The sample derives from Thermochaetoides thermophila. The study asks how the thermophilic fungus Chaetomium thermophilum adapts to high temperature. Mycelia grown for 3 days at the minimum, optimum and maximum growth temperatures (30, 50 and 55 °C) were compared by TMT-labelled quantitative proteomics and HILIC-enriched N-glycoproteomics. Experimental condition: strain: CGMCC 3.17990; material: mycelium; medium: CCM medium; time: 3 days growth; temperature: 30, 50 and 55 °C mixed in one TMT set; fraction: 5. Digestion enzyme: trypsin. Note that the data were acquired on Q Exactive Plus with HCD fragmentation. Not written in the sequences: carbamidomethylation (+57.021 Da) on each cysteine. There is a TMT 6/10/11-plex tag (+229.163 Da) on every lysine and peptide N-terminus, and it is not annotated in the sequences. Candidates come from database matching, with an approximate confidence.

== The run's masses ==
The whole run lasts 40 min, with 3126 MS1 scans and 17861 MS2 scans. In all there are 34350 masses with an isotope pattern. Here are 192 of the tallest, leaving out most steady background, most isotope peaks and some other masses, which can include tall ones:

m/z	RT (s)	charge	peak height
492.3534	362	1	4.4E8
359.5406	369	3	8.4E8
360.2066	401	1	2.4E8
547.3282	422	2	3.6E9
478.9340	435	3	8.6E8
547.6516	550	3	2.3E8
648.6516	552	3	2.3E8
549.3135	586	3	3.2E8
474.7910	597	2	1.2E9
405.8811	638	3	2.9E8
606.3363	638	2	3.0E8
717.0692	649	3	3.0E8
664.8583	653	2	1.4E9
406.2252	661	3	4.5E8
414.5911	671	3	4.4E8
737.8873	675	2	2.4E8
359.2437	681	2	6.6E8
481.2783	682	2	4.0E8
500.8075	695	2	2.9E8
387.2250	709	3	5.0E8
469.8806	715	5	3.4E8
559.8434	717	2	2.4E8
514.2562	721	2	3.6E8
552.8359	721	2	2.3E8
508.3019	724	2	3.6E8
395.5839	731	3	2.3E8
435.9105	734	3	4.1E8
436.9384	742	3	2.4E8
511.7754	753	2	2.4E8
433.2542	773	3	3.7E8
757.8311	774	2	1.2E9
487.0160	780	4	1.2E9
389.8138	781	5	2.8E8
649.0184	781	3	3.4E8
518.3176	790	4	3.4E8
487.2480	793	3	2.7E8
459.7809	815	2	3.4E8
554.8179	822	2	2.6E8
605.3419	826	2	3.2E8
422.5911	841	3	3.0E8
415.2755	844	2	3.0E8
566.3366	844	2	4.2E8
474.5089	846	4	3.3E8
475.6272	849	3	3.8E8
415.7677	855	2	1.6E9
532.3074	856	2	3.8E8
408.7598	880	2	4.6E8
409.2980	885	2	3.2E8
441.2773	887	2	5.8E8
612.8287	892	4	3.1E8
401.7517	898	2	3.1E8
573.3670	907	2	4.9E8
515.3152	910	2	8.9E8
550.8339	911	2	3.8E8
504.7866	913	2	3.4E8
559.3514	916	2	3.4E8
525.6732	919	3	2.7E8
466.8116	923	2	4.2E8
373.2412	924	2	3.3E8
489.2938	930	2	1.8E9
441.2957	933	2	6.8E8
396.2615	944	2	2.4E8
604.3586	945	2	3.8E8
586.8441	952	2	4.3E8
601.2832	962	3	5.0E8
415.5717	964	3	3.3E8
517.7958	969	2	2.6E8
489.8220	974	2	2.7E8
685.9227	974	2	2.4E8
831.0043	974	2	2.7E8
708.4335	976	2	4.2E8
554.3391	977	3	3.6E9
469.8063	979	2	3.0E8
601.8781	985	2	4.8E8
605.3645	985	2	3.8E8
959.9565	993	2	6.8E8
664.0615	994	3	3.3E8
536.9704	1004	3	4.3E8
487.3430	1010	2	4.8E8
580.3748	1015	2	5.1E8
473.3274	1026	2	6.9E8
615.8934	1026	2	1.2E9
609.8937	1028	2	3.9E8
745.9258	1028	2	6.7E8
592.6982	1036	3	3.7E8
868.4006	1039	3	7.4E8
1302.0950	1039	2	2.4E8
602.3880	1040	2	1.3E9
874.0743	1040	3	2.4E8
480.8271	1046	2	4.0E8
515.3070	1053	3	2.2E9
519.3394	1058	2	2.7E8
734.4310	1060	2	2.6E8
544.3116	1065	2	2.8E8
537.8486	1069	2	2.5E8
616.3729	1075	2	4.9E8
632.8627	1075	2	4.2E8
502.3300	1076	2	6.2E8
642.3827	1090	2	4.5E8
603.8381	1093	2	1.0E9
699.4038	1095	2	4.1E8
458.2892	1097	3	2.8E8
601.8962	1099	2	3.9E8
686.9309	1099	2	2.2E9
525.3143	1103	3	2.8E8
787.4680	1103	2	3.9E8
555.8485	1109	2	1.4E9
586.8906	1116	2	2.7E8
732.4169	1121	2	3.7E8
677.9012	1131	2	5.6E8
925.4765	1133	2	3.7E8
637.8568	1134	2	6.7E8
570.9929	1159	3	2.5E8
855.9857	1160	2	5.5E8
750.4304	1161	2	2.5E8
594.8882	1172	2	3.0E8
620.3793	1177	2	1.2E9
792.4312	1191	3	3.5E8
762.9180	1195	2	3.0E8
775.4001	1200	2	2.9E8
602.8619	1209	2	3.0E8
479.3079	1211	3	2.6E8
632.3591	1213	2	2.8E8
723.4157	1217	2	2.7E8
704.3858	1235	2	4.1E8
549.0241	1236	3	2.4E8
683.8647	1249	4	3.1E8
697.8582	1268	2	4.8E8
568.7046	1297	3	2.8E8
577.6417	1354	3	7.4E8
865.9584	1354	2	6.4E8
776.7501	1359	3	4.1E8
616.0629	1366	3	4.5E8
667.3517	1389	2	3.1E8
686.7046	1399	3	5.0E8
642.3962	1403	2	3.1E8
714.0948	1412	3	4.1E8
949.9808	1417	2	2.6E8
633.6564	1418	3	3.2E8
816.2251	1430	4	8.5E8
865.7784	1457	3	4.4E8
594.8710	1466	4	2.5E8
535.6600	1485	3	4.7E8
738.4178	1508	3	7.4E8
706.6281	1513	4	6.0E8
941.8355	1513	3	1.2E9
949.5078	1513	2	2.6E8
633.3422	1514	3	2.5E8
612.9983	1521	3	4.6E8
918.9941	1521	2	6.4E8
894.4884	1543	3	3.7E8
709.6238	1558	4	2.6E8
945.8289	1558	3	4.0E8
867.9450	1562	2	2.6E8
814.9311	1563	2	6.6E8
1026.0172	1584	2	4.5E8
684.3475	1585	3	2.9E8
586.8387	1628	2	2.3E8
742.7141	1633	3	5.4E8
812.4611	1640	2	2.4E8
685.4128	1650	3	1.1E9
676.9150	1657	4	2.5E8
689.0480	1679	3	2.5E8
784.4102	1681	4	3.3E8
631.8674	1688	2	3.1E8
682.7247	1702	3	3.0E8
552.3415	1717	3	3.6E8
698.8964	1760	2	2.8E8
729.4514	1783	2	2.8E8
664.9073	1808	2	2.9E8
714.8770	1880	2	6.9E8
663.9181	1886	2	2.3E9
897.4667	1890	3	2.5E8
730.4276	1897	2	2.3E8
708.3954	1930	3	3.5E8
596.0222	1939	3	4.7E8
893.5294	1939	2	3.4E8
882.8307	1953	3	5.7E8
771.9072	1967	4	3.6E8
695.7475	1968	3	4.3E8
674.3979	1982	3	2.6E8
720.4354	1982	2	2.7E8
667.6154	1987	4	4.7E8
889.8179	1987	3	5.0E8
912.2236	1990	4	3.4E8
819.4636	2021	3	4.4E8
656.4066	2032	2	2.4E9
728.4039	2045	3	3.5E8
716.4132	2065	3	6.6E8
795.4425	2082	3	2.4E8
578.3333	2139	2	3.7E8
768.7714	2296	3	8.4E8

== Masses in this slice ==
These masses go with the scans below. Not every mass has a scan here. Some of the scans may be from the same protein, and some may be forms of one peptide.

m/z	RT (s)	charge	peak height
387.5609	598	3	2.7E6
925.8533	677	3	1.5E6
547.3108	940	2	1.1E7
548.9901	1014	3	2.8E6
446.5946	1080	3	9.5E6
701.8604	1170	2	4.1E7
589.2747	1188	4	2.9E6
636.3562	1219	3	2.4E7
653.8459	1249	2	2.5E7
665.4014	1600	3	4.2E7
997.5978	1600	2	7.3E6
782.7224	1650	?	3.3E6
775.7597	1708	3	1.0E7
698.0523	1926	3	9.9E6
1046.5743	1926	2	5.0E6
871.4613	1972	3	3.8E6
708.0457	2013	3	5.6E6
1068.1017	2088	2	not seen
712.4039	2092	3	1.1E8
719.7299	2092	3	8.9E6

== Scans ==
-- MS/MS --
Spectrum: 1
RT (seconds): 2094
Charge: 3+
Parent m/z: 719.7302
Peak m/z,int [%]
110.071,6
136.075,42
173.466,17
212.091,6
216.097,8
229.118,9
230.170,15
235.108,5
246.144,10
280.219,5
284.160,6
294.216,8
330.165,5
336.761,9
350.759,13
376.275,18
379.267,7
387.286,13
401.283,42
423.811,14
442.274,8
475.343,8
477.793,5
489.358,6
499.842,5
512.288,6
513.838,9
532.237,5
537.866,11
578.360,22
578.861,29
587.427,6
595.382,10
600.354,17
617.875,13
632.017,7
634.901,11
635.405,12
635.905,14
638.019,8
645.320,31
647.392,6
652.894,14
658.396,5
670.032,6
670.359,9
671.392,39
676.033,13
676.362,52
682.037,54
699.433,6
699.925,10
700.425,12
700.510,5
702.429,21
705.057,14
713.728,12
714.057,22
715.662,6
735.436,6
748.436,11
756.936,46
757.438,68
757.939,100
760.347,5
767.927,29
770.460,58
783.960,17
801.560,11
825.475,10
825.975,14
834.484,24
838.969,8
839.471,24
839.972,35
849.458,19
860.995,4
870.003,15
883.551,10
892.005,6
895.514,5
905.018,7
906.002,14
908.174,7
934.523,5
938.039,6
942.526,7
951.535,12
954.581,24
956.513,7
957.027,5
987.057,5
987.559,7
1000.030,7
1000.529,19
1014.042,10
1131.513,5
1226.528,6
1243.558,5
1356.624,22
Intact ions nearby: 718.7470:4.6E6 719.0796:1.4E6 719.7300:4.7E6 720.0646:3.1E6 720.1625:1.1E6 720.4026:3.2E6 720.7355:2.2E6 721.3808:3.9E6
Ions assigned: 136.08 imm Y; 401.28 b3^2+; 578.86 b6^2+ isotope; 767.93 b9^2+; 1356.62 y11; 578.36 b6^2+; 714.06 precursor-NH3^3+; 849.46 b10^2+; 230.17 whole tag; 635.91 b7^2+ 2nd isotope; 906.00 b11^2+; 350.76 b2^2+; 635.41 b7^2+ isotope; 713.73 precursor-H2O^3+; 801.56 b3; 634.90 b7^2+; 246.14 y2; 229.12 y2-NH3; 513.84 b5^2+; 294.22 b1^2+; 587.43 b1; 760.35 y6; 330.17 y3-NH3; 1131.51 y9; 700.51 b2
Candidate: KLTPQEIEDYLTNL plus a sodium ion in place of a proton (+21.982 Da), site not determined (90%)
Protein: Proteasome subunit alpha type (CTHT_0013890, G0S1K1, Chaetomium thermophilum)

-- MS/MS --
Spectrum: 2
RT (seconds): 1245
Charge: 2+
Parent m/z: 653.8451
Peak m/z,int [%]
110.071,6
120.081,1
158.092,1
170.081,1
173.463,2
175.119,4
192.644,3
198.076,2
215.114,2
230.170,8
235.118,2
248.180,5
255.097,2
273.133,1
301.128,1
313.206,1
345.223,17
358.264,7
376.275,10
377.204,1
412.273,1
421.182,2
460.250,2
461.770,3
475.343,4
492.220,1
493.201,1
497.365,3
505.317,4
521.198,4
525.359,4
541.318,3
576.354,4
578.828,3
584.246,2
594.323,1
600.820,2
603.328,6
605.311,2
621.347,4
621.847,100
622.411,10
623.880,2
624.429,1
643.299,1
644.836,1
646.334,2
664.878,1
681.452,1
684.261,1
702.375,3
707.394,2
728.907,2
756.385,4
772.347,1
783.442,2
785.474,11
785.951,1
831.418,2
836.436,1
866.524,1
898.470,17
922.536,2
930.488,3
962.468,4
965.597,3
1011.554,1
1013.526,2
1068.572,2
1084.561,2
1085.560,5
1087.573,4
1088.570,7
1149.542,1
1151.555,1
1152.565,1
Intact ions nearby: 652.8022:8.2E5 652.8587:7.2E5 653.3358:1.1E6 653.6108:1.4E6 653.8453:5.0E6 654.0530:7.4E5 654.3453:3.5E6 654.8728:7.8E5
Ions assigned: 621.85 precursor-CH4SO^2+; 345.22 y3; 898.47 b6-CH4SO; 230.17 whole tag; 962.47 b6; 175.12 y1; 541.32 b3-CH4SO; 930.49 y8; 702.38 y6; 460.25 y4; 783.44 b5-CH4SO; 605.31 b3; 215.11 y2-NH3; 831.42 y7; 1068.57 b8-CH4SO; 644.84 precursor-H2O^2+; 158.09 y1-NH3; 412.27 b2-CH4SO; 1011.55 b7-CH4SO; 377.20 b1
Candidate: M[Oxidation]VELEDLGR (90%)
Protein: Mitochondrial-processing peptidase subunit alpha (CTHT_0026780, G0S6M9, Chaetomium thermophilum)

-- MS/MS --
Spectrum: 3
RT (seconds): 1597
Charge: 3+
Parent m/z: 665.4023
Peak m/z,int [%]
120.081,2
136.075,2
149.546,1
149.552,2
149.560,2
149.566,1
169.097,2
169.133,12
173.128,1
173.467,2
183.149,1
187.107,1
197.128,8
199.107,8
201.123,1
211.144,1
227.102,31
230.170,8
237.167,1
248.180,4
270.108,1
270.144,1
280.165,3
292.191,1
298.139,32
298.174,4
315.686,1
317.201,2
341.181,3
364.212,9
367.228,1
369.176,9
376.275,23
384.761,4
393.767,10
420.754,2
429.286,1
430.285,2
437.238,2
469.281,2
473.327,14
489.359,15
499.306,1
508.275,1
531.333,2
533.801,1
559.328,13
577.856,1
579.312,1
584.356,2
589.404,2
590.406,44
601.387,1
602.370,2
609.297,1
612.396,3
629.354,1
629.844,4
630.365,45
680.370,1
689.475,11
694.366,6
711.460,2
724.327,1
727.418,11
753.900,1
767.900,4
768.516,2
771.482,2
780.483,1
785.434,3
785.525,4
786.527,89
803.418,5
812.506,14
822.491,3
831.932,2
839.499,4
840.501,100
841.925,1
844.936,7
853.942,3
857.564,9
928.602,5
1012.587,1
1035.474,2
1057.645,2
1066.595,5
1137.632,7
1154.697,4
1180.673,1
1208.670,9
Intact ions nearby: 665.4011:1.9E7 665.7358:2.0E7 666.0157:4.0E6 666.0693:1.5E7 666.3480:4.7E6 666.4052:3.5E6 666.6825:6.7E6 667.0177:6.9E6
Ions assigned: 840.50 b6; 786.53 y5; 630.37 b4; 590.41 y3; 298.14 internal-EAP; 227.10 internal-PE; 376.28 y1; 489.36 y2; 812.51 a6; 559.33 b3; 169.13 internal-PV-CO; 727.42 b5; 689.48 y4; 393.77 y5^2+; 369.18 internal-PEAA; 1208.67 b10; 857.56 y6; 199.11 internal-PE-CO; 230.17 whole tag; 197.13 internal-PV; 1137.63 b9; 1066.60 b8; 928.60 y7; 839.50 y14^2+; 298.17 internal-PVT; 1154.70 y9; 384.76 y5-H2O^2+; 280.17 internal-PVT-H2O; 822.49 b6-H2O; 430.29 b2; 768.52 y5-H2O; 437.24 internal-PLPE; 602.37 a4; 531.33 a3; 1057.65 y8; 169.10 internal-AP; 317.20 b1; 1180.67 a10; 577.86 y9^2+; 201.12 internal-VT; 211.14 internal-PL; 183.15 internal-PL-CO; 579.31 internal-PLPEAA; 173.13 internal-VT-CO; 508.28 internal-PLPEA; 429.29 y6^2+
Candidate: SLEAPLPEAAPVTLK (99%)
Protein: Putative very-long-chain protein (CTHT_0040520, G0SA02, Chaetomium thermophilum)

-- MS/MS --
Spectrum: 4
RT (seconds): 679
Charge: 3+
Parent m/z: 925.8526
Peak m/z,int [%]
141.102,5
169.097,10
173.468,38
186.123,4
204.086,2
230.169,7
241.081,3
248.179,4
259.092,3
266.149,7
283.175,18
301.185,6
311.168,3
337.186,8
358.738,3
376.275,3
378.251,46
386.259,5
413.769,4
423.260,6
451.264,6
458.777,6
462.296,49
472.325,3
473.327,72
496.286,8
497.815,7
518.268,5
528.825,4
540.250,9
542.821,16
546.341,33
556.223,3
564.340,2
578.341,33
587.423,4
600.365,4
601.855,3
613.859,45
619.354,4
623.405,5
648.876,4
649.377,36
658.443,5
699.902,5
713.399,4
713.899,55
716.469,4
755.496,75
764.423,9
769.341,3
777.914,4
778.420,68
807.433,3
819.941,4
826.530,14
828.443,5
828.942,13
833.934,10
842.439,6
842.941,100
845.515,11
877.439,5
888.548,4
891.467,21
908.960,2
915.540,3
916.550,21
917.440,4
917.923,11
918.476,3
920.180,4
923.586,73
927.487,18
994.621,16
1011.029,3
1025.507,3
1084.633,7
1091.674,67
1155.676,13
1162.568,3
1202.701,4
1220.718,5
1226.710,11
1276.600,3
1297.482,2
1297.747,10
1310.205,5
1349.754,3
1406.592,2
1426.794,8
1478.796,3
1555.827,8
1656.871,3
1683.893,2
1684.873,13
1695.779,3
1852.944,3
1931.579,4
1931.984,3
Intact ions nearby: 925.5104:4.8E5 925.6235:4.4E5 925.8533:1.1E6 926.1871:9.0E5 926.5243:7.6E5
Ions assigned: no ion series assigned
Candidate: unknown

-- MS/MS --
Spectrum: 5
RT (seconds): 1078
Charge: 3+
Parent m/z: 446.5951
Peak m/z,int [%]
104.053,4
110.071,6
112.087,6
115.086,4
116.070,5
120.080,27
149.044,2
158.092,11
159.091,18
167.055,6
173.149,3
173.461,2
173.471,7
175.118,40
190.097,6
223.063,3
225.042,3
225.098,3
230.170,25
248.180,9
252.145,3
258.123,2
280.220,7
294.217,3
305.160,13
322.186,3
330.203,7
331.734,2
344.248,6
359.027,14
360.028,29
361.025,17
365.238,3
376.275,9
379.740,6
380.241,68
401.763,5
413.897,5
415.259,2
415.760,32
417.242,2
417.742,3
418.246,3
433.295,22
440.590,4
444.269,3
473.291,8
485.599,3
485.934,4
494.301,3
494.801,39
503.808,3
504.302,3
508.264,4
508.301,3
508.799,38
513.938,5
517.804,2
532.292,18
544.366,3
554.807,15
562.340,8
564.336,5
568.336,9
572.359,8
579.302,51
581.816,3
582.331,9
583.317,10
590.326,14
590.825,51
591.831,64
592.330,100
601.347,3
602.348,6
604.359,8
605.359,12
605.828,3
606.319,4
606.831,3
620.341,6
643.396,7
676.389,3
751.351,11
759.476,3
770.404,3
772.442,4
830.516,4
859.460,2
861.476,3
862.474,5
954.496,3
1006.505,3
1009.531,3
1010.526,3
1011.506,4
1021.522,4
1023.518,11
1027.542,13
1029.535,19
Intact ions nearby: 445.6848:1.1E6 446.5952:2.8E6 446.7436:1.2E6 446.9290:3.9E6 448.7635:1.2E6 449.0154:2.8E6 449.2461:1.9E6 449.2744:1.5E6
Ions assigned: 380.24 b3^2+; 579.30 y4; 175.12 y1; 508.80 b5^2+; 415.76 b4^2+; 120.08 imm F; 230.17 whole tag; 159.09 imm W; 305.16 y2-NH3; 751.35 y6; 158.09 y1-NH3; 582.33 b6^2+; 112.09 imm R-NH3; 508.26 y3; 440.59 precursor-H2O^3+; 830.52 b4; 759.48 b3; 294.22 b1^2+; 322.19 y2
Candidate: KGDAWFR (95%)
Protein: Putative very-long-chain protein (CTHT_0040520, G0SA02, Chaetomium thermophilum)

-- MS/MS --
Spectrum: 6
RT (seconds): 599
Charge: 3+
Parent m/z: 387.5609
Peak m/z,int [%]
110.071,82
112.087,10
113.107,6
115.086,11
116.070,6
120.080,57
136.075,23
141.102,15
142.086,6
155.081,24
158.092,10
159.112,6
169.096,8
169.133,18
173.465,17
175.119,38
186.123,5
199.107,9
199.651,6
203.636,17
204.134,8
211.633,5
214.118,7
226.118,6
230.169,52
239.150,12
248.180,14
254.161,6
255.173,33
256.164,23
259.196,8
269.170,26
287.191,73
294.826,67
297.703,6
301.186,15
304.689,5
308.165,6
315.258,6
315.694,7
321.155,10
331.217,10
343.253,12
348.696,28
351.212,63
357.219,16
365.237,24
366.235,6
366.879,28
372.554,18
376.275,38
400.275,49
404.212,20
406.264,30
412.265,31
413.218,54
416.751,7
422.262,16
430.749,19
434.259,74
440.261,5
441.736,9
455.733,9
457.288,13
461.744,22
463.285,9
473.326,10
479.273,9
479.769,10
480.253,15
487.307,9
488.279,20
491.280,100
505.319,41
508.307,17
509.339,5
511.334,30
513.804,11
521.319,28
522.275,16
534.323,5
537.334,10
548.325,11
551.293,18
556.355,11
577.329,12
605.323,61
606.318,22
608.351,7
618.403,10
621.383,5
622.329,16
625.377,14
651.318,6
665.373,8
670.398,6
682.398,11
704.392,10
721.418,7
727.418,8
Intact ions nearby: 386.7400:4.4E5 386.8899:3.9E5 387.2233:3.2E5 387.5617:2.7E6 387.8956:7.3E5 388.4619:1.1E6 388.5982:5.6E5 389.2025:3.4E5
Ions assigned: 110.07 imm H; 230.17 whole tag; 400.28 b2; 175.12 y1; 269.17 b3^2+; 136.08 imm Y; 551.29 y5; 622.33 y6; 480.25 y4; 343.25 b1; 321.16 y2-NH3; 112.09 imm R-NH3; 158.09 y1-NH3; 537.33 b3; 315.26 a1; 304.69 b4^2+; 509.34 a3
Candidate: LGHAAAAYR as its M+2 isotope (60%)
Protein: Putative chitin synthase regulatory factor (CTHT_0014410, G0S1Q2, Chaetomium thermophilum), if the peptide is right

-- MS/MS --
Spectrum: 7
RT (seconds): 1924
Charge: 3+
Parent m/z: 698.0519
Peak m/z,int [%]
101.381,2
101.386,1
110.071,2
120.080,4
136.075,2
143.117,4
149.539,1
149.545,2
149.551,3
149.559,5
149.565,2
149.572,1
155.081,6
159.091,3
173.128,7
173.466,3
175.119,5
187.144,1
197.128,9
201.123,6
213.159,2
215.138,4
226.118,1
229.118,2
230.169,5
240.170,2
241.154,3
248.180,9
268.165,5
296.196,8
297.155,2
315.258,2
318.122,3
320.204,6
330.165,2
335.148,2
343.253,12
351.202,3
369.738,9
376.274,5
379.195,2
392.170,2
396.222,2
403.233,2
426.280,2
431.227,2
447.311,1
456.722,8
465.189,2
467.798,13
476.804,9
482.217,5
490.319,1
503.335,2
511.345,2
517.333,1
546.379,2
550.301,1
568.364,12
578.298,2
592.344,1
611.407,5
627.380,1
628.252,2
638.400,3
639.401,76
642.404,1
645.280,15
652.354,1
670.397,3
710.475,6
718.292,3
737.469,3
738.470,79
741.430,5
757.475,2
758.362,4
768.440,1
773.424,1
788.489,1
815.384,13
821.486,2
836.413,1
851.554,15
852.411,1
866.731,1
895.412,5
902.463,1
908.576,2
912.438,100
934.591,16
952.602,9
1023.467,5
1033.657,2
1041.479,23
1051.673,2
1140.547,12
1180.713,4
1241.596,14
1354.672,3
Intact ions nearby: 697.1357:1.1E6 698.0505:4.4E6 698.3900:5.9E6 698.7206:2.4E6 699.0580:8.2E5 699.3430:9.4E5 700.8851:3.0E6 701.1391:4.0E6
Ions assigned: 912.44 y7; 738.47 b6; 639.40 b5; 1041.48 y8; 934.59 b8-H2O; 851.55 b7; 645.28 y4; 1241.60 y10; 815.38 y6; 343.25 b1; 1140.55 y9; 568.36 b4; 952.60 b8; 197.13 internal-IT-H2O; 456.72 y7^2+; 173.13 internal-TV-CO; 710.48 a6; 201.12 internal-TV; 155.08 internal-PG; 611.41 a5; 482.22 y3; 175.12 y1; 230.17 whole tag; 895.41 y7-NH3; 1023.47 y8-H2O; 268.17 internal-PGI; 215.14 internal-IT; 1180.71 b10; 758.36 y5; 120.08 imm F; 318.12 y2-NH3; 1354.67 y11; 315.26 a1; 511.35 b3; 1051.67 b9; 213.16 internal-VI; 330.17 internal-TVE; 431.23 internal-PGIY; 465.19 y3-NH3; 396.22 internal-PAGAV; 297.16 internal-PAGA; 1033.66 b9-H2O; 229.12 internal-VE; 628.25 y4-NH3; 136.08 imm Y; 335.15 y2; 578.30 internal-PGIYF; 187.14 internal-IT-CO; 226.12 internal-PAG
Candidate: LPAGAVITVEPGIYFCR (99%)
Protein: Xaa-Pro aminopeptidase (CTHT_0021370, G0S3I4, Chaetomium thermophilum)

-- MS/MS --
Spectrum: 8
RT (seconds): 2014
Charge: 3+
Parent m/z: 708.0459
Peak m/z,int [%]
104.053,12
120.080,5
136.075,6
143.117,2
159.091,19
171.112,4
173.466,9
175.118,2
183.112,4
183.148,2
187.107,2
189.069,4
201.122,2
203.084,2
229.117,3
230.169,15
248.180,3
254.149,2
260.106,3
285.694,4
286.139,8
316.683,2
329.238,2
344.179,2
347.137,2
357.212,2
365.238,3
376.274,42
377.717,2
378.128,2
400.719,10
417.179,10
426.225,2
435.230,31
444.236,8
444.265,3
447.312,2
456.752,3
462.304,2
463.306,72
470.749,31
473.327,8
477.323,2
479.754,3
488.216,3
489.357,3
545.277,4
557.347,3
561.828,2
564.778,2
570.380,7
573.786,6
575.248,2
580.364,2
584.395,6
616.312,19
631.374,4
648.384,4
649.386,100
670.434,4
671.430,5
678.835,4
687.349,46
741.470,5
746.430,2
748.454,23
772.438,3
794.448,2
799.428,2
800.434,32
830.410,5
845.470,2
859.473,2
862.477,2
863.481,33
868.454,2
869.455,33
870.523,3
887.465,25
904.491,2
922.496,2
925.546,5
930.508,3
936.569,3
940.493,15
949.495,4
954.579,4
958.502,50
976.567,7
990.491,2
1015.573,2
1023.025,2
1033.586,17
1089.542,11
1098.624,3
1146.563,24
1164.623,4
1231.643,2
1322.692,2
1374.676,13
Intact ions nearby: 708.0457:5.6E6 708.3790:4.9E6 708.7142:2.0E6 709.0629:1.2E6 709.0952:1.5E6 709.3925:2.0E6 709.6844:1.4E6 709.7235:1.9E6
Ions assigned: 649.39 y3; 463.31 y2; 958.50 b8; 687.35 b5; 376.27 y1; 863.48 y5; 869.46 b7-H2O; 800.43 b6; 887.47 b7; 1146.56 b10; 748.45 y4; 159.09 imm W; 616.31 b4; 1033.59 y7; 940.49 b8-H2O; 230.17 whole tag; 1374.68 b12; 104.05 imm M; 1089.54 b9; 417.18 internal-MGLD; 286.14 internal-GLD; 976.57 y6; 183.11 internal-LS-H2O; 1164.62 y8; 189.07 internal-MG; 171.11 internal-GL; 631.37 y3-H2O; 772.44 a6; 444.27 b2; 229.12 internal-LD; 930.51 a8; 488.22 internal-DVWS; 260.11 internal-AMG; 329.24 b1; 143.12 internal-GL-CO; 203.08 internal-AM; 316.68 y3-NH3^2+; 347.14 internal-SAMG; 201.12 internal-LS; 859.47 a7; 1015.57 y7-H2O; 1322.69 y10; 845.47 y5-H2O
Candidate: VDGDALSAMGLDVWSK (99%)
Protein: DUF4484 domain-containing protein (CTHT_0070200, G0SHJ1, Chaetomium thermophilum)

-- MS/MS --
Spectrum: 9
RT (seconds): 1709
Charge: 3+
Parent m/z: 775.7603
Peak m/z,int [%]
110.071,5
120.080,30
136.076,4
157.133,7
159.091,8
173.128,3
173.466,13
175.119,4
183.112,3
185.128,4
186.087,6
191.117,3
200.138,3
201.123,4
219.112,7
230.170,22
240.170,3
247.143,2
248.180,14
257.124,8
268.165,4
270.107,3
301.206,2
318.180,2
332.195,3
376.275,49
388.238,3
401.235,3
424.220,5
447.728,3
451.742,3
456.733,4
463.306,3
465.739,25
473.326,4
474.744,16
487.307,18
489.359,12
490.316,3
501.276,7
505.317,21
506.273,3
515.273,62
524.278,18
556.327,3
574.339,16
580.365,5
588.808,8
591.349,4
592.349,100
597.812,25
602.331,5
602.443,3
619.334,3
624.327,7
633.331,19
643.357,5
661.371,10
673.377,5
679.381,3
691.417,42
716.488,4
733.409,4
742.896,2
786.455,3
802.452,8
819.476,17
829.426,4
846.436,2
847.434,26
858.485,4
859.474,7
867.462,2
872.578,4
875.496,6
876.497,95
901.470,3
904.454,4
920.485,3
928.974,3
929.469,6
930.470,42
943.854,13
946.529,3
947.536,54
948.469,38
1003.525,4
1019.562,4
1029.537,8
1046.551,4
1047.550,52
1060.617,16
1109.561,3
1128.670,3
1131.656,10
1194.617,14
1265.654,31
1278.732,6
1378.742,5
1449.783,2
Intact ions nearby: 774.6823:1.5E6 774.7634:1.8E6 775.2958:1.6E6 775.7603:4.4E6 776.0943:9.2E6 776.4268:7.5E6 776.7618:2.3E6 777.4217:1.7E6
Ions assigned: 592.35 y3; 876.50 y6; 947.54 y7; 1047.55 b9; 376.28 y1; 930.47 b8-H2O; 691.42 y4; 1265.65 b11; 120.08 imm F; 847.43 b7; 230.17 whole tag; 505.32 y2; 487.31 b3; 819.48 y5; 574.34 b4; 1060.62 y8; 1194.62 b10; 661.37 b5; 1131.66 y9; 257.12 internal-AGQ; 1029.54 b9-H2O; 802.45 y5-NH3; 219.11 internal-FA; 157.13 internal-AI-CO; 859.47 y6-NH3; 186.09 internal-GQ; 1278.73 y10; 1378.74 b12; 643.36 b5-H2O; 1019.56 a9; 858.49 y6-H2O; 829.43 b7-H2O; 185.13 internal-AI; 201.12 internal-TV; 191.12 internal-FA-CO; 173.13 internal-TV-CO; 388.24 b2; 401.24 y5-H2O^2+; 332.20 internal-FAI; 183.11 internal-TV-H2O; 556.33 b4-H2O; 301.21 b1; 867.46 y15-H2O^2+; 1449.78 b13; 247.14 internal-VF; 318.18 internal-VFA
Candidate: ASVSSN[Deamidated]ATVFAIAGQVSEK (98%)
Protein: Xaa-Pro aminopeptidase (CTHT_0021370, G0S3I4, Chaetomium thermophilum)

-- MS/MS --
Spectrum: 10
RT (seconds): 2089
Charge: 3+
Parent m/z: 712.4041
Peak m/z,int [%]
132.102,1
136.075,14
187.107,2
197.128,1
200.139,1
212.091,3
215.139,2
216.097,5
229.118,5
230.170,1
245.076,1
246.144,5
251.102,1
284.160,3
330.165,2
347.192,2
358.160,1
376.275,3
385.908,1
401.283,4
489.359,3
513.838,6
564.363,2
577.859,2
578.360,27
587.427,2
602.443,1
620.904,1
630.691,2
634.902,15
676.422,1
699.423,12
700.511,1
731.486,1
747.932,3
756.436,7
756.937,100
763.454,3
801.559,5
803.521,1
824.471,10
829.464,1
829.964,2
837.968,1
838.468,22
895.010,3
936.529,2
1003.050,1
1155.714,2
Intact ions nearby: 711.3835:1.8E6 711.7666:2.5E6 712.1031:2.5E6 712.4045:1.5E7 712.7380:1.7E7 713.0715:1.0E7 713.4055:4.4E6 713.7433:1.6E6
Compared with scan 1, the neutral mass is about 21.98 Da lighter. The peaks in common include scan 1's b1, b2, b3, b3^2+, b5^2+, b6^2+, b7^2+ and y2. Moved by the same mass, divided by the ion's charge: that scan's b9^2+ to 756.94, b10^2+ to 838.47, b11^2+ to 895.01.
Ions assigned: 756.94 b9^2+; 578.36 b6^2+; 838.47 b10^2+; 634.90 b7^2+; 136.08 imm Y; 699.42 b8^2+; 513.84 b5^2+; 246.14 y2; 801.56 b3; 216.10 internal-TN; 229.12 y2-NH3; 401.28 b3^2+; 747.93 b9-H2O^2+; 895.01 b11^2+; 936.53 b12-H2O^2+; 330.17 y3-NH3; 347.19 y3; 587.43 b1; 829.96 b10-H2O^2+ isotope; 1155.71 b6; 215.14 internal-LT; 700.51 b2; 230.17 whole tag; 829.46 b10-H2O^2+; 197.13 internal-LT-H2O; 245.08 internal-ED; 358.16 internal-IED; 132.10 y1
Candidate: KLTPQEIEDYLTNL (99%)
Protein: Proteasome subunit alpha type (CTHT_0013890, G0S1K1, Chaetomium thermophilum)

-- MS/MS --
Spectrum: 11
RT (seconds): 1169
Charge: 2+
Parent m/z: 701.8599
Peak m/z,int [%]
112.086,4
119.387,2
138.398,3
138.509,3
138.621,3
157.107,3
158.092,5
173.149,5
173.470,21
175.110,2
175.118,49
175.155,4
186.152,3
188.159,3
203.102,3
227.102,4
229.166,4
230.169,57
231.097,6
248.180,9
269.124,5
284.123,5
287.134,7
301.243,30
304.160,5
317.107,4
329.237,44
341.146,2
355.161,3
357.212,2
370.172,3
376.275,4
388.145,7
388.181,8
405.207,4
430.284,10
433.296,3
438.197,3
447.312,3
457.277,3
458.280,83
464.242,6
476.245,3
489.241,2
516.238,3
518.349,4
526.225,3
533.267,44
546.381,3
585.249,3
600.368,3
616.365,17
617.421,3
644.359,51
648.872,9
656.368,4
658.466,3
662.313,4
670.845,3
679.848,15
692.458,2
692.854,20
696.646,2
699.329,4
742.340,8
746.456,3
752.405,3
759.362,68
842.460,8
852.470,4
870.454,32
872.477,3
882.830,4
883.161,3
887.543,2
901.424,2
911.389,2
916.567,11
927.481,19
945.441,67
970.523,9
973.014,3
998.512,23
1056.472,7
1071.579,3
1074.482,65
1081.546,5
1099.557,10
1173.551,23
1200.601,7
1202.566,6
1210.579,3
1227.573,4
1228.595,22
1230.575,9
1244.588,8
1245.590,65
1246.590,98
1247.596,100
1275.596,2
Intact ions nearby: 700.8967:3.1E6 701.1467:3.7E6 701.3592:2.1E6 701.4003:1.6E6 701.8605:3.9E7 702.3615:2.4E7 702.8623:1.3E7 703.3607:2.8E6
Ions assigned: 458.28 b2; 759.36 y7; 945.44 y8; 1074.48 y9; 230.17 whole tag; 644.36 b3; 175.12 y1; 533.27 y5; 329.24 b1; 870.45 b5; 301.24 a1; 998.51 b7; 1228.60 b9; 692.85 precursor-H2O^2+; 927.48 b6; 616.37 a3; 1099.56 b8; 430.28 a2; 970.52 a7; 388.18 y3-NH3; 742.34 y7-NH3; 842.46 a5; 287.13 y2-NH3; 1056.47 y9-H2O; 1200.60 a9; 231.10 internal-TE; 284.12 internal-PEG; 1081.55 b8-H2O; 158.09 y1-NH3; 304.16 y2; 112.09 imm R-NH3; 227.10 internal-PE; 662.31 y6; 405.21 y3; 157.11 y1-H2O; 516.24 y5-NH3; 355.16 internal-PEGA; 585.25 internal-PEGATE; 476.25 y4; 203.10 internal-TE-CO
Candidate: VEWPEGATER (99%)
Protein: Uncharacterized protein (CTHT_0037870, G0S879, Chaetomium thermophilum)

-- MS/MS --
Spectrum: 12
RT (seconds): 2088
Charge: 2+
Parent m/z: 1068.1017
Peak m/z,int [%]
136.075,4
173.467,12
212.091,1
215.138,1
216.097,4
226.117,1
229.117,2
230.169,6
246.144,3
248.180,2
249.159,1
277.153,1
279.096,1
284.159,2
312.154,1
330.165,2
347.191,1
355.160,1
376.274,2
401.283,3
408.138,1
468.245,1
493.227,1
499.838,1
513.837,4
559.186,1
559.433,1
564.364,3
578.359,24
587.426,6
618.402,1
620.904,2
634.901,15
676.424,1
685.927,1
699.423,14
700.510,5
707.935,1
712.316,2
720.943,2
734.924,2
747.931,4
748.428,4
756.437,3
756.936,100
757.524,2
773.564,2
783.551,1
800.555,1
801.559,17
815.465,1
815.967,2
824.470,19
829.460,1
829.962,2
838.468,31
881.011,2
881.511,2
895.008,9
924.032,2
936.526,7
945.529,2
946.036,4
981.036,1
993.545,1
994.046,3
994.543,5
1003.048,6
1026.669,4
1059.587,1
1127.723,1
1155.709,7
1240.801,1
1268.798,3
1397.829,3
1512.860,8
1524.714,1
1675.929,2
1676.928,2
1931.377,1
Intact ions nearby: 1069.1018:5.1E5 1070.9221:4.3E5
The same neutral mass as scan 10, at another charge and at about the same time. Shared peaks include that scan's b6, b7^2+, b8^2+, b9^2+, b10^2+, b11^2+, y2 and y3.
Ions assigned: 756.94 b9^2+; 838.47 b10^2+; 801.56 b3; 634.90 b7^2+; 699.42 b8^2+; 895.01 b11^2+; 1512.86 b9; 936.53 b12-H2O^2+; 1155.71 b6; 587.43 b1; 230.17 whole tag; 700.51 b2; 994.54 b13-NH3^2+ isotope; 216.10 internal-TN; 946.04 b12^2+ isotope; 748.43 b9-NH3^2+; 747.93 b9-H2O^2+; 1026.67 b5; 136.08 imm Y; 1268.80 b7; 1397.83 b8; 994.05 b13-NH3^2+; 246.14 y2; 773.56 a3; 330.17 y3-NH3; 1676.93 b10 isotope; 712.32 internal-PQEIED; 229.12 y2-NH3; 945.53 b12^2+; 829.96 b10-H2O^2+ isotope; 1675.93 b10; 493.23 internal-DYLT; 1240.80 a7; 279.10 internal-DY; 559.43 a1; 993.55 b13-H2O^2+; 468.25 internal-PQEI; 408.14 internal-EDY; 347.19 y3; 215.14 internal-LT; 829.46 b10-H2O^2+; 277.15 internal-YL; 1059.59 precursor-NH3^2+; 249.16 internal-YL-CO; 226.12 internal-PQ; 355.16 internal-PQE; 783.55 b3-H2O; 1127.72 a6
Candidate: KLTPQEIEDYLTNL (99%)
Protein: Proteasome subunit alpha type (CTHT_0013890, G0S1K1, Chaetomium thermophilum)

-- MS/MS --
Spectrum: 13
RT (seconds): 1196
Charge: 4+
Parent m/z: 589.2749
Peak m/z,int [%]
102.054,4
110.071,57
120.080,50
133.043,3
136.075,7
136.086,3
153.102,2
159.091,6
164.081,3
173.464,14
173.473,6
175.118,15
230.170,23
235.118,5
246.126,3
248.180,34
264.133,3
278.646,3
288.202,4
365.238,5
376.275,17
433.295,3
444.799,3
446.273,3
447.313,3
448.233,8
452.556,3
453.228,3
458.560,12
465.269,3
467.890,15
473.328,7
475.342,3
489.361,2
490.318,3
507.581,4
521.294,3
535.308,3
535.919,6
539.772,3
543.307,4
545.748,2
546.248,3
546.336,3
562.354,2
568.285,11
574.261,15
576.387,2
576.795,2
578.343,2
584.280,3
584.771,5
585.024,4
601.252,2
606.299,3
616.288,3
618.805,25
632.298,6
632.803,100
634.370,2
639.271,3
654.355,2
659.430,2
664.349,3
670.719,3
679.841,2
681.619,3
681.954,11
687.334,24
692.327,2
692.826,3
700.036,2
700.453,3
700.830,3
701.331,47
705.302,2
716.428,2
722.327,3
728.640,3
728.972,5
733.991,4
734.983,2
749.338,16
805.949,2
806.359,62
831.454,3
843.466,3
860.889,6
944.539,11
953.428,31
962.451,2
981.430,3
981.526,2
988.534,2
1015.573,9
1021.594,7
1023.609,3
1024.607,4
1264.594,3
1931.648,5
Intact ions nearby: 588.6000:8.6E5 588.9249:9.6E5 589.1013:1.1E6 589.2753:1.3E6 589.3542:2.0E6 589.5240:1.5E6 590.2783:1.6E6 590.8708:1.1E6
Ions assigned: 632.80 b9^2+; 806.36 y6; 110.07 imm H; 120.08 imm F; 701.33 b10^2+; 953.43 y7; 230.17 whole tag; 749.34 y5; 175.12 y1; 467.89 b10^3+; 574.26 b13^3+; 568.29 b8^2+; 448.23 y3; 136.08 imm Y; 535.92 b12^3+; 860.89 b13^2+; 159.09 imm W; 365.24 a1; 584.77 precursor-H2O^4+; 585.02 precursor-H2O^4+ isotope; 288.20 y2; 102.05 imm E; 535.31 b3; 1264.59 b9; 692.83 b10-H2O^2+ isotope; 539.77 b7^2+; 981.43 y16^2+; 133.04 imm C(cam); 664.35 b4; 546.25 y8^2+ isotope; 692.33 b10-H2O^2+; 545.75 y8^2+
Candidate: YAAEREEGEHFGDWCIR (99%)
Protein: Sulfite reductase [NADPH] subunit beta (CTHT_0039450, G0S4A2, Chaetomium thermophilum)

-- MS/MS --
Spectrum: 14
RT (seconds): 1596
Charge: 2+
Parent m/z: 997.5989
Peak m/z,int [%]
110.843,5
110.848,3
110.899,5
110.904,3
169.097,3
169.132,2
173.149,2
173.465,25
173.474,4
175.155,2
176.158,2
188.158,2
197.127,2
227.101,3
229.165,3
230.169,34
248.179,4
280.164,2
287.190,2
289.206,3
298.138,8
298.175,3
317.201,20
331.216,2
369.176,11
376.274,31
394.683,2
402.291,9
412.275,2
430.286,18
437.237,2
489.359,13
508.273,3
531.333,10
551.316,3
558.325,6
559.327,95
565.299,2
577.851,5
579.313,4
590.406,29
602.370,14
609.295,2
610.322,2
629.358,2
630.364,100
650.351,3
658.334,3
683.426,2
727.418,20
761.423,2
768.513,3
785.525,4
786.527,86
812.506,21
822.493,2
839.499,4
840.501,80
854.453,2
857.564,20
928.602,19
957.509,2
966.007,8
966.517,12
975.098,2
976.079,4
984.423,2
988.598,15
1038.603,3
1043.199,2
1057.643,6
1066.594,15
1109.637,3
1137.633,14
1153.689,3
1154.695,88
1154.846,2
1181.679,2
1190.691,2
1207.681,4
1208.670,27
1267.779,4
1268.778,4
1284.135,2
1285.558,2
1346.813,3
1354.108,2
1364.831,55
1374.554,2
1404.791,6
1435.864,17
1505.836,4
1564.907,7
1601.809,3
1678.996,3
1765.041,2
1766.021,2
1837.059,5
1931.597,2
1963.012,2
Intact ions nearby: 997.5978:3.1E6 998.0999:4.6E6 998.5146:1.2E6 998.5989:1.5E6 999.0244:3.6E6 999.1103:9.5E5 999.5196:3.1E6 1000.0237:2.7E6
Same neutral mass as scan 3, in a different charge state and at about the same time. Recurring here: that scan's y3, y5, y6, y7, y8, y9, y9^2+ and y14^2+.
Ions assigned: 630.36 b4; 559.33 b3; 1154.70 y9; 786.53 y5; 840.50 b6; 1364.83 y11; 230.17 whole tag; 376.27 y1; 590.41 y3; 1208.67 b10; 812.51 a6; 727.42 b5; 317.20 b1; 857.56 y6; 928.60 y7; 430.29 b2; 1435.86 y12; 988.60 precursor-H2O^2+; 1066.59 b8; 1137.63 b9; 602.37 a4; 489.36 y2; 369.18 internal-PEAA; 531.33 a3; 402.29 a2; 298.14 internal-EAP; 1564.91 y13; 1057.64 y8; 1404.79 b12; 577.85 y9^2+; 579.31 internal-PLPEAA; 1268.78 y10 isotope; 1505.84 b13; 1267.78 y10; 839.50 y14^2+; 768.51 y5-H2O; 227.10 internal-PE; 298.18 internal-PVT; 289.21 a1; 1038.60 a8; 1346.81 y11-H2O; 169.10 internal-AP; 508.27 internal-PLPEA; 1109.64 a9; 437.24 internal-PLPE; 565.30 internal-PEAAPV; 412.28 b2-H2O; 169.13 internal-PV-CO; 822.49 b6-H2O; 197.13 internal-PV; 280.16 internal-PVT-H2O
Candidate: SLEAPLPEAAPVTLK (99%)
Protein: Putative very-long-chain protein (CTHT_0040520, G0SA02, Chaetomium thermophilum)

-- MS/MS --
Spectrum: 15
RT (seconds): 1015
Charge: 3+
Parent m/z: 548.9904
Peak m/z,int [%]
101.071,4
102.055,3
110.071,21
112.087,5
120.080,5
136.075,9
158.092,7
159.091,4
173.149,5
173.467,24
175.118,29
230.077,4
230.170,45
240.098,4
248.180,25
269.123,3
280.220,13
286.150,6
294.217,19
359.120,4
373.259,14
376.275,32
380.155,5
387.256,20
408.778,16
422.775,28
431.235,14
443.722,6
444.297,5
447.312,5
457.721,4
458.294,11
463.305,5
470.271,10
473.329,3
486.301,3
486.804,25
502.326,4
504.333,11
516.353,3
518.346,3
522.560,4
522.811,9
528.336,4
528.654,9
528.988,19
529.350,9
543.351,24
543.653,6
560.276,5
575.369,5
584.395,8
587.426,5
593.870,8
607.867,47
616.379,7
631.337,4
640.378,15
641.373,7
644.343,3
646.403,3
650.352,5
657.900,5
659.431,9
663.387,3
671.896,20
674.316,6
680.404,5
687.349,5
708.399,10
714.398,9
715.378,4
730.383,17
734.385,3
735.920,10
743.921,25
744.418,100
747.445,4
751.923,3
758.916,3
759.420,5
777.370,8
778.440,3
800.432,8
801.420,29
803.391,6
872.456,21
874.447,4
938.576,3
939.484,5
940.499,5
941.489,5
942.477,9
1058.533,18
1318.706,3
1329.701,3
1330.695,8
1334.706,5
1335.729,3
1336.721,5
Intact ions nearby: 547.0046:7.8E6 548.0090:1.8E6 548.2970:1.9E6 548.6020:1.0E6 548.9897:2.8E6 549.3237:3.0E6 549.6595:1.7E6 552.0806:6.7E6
Ions assigned: 607.87 b7^2+; 230.17 whole tag; 175.12 y1; 801.42 y7; 422.78 b3^2+; 486.80 b5^2+; 543.35 b6^2+; 872.46 y8; 387.26 b2^2+; 671.90 b8^2+; 294.22 b1^2+; 1058.53 y9; 730.38 y6; 431.24 y3; 458.29 b4^2+; 735.92 b9^2+; 158.09 y1-NH3; 286.15 y2-NH3; 560.28 y4; 112.09 imm R-NH3; 587.43 b1; 159.09 imm W; 101.07 imm Q; 102.06 imm E; 663.39 b8-NH3^2+
Candidate: KWAAGLEQQR (99%)
Protein: Uncharacterized protein (CTHT_0019780, G0S360, Chaetomium thermophilum)

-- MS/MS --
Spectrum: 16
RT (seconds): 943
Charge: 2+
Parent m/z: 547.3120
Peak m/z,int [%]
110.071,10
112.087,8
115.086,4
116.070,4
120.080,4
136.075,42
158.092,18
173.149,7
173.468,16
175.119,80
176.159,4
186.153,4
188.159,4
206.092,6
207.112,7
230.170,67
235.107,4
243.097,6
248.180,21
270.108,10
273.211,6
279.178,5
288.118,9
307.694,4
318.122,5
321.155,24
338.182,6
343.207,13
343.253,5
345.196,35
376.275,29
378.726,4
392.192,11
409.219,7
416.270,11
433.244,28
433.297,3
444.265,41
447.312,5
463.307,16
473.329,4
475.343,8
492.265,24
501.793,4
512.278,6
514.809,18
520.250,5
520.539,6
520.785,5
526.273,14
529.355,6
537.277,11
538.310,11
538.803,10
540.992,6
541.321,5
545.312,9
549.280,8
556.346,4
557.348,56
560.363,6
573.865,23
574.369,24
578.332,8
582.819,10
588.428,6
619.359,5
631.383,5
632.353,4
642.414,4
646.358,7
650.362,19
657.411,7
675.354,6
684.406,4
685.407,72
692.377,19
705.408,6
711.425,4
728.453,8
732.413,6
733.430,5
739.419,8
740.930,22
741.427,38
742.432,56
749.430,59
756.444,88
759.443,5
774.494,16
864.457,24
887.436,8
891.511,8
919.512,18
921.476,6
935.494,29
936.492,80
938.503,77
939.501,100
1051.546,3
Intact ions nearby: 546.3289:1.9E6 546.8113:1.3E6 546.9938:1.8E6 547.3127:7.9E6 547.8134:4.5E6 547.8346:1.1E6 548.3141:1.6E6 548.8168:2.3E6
Ions assigned: 756.44 b5; 175.12 y1; 685.41 b4; 230.17 whole tag; 749.43 y6; 557.35 b3; 136.08 imm Y; 444.27 b2; 345.20 b1; 321.16 y2-NH3; 650.36 y5; 158.09 y1-NH3; 919.51 b6; 538.31 precursor-H2O^2+; 416.27 a2; 537.28 y4; 392.19 y3-NH3; 538.80 precursor-NH3^2+; 891.51 a6; 112.09 imm R-NH3; 739.42 b5-NH3; 728.45 a5; 409.22 y3; 657.41 a4; 529.36 a3; 338.18 y2; 520.25 y4-NH3
Candidate: DVIQAYR (99%)
Protein: Mitochondrial-processing peptidase subunit alpha (CTHT_0026780, G0S6M9, Chaetomium thermophilum)

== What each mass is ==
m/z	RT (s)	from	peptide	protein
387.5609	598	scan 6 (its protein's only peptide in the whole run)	LGHAAAAYR as its M+2 isotope (uncertain)	Putative chitin synthase regulatory factor (G0S1Q2), if the peptide is right (rests on one peptide)
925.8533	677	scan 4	unknown	-
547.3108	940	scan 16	DVIQAYR	Mitochondrial-processing peptidase subunit alpha (G0S6M9)
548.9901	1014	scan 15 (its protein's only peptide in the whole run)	KWAAGLEQQR	Uncharacterized protein (G0S360) (rests on one peptide)
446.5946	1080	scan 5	KGDAWFR	Putative very-long-chain protein (G0SA02)
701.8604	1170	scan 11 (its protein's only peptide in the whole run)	VEWPEGATER	Uncharacterized protein (G0S879) (rests on one peptide)
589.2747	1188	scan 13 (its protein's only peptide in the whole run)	YAAEREEGEHFGDWCIR	Sulfite reductase [NADPH] subunit beta (G0S4A2) (rests on one peptide)
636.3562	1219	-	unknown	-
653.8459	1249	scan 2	M[Oxidation]VELEDLGR	Mitochondrial-processing peptidase subunit alpha (G0S6M9)
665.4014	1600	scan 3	SLEAPLPEAAPVTLK	Putative very-long-chain protein (G0SA02)
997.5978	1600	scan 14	SLEAPLPEAAPVTLK	Putative very-long-chain protein (G0SA02)
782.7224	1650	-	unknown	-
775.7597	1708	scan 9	ASVSSN[Deamidated]ATVFAIAGQVSEK	Xaa-Pro aminopeptidase (G0S3I4)
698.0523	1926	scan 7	LPAGAVITVEPGIYFCR	Xaa-Pro aminopeptidase (G0S3I4)
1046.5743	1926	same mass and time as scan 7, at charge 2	LPAGAVITVEPGIYFCR	Xaa-Pro aminopeptidase (G0S3I4)
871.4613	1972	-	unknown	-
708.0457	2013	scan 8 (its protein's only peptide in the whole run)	VDGDALSAMGLDVWSK	DUF4484 domain-containing protein (G0SHJ1) (rests on one peptide)
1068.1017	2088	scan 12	KLTPQEIEDYLTNL	Proteasome subunit alpha type (G0S1K1)
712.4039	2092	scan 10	KLTPQEIEDYLTNL	Proteasome subunit alpha type (G0S1K1)
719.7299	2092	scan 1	KLTPQEIEDYLTNL + a sodium ion in place of a proton (+21.982 Da) (site open)	Proteasome subunit alpha type (G0S1K1)

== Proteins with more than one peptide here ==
- Scans 2 and 16: 2 peptides of Mitochondrial-processing peptidase subunit alpha (CTHT_0026780, G0S6M9, Chaetomium thermophilum). These scans cover residues 213-219 and 478-486 of its 568 residues.
- Scans 3, 5 and 14: 2 peptides of Putative very-long-chain protein (CTHT_0040520, G0SA02, Chaetomium thermophilum). These scans cover residues 381-387 and 711-725 of its 893 residues.
- Scans 7 and 9: 2 peptides of Xaa-Pro aminopeptidase (CTHT_0021370, G0S3I4, Chaetomium thermophilum). These scans cover residues 135-153 and 387-403 of its 466 residues.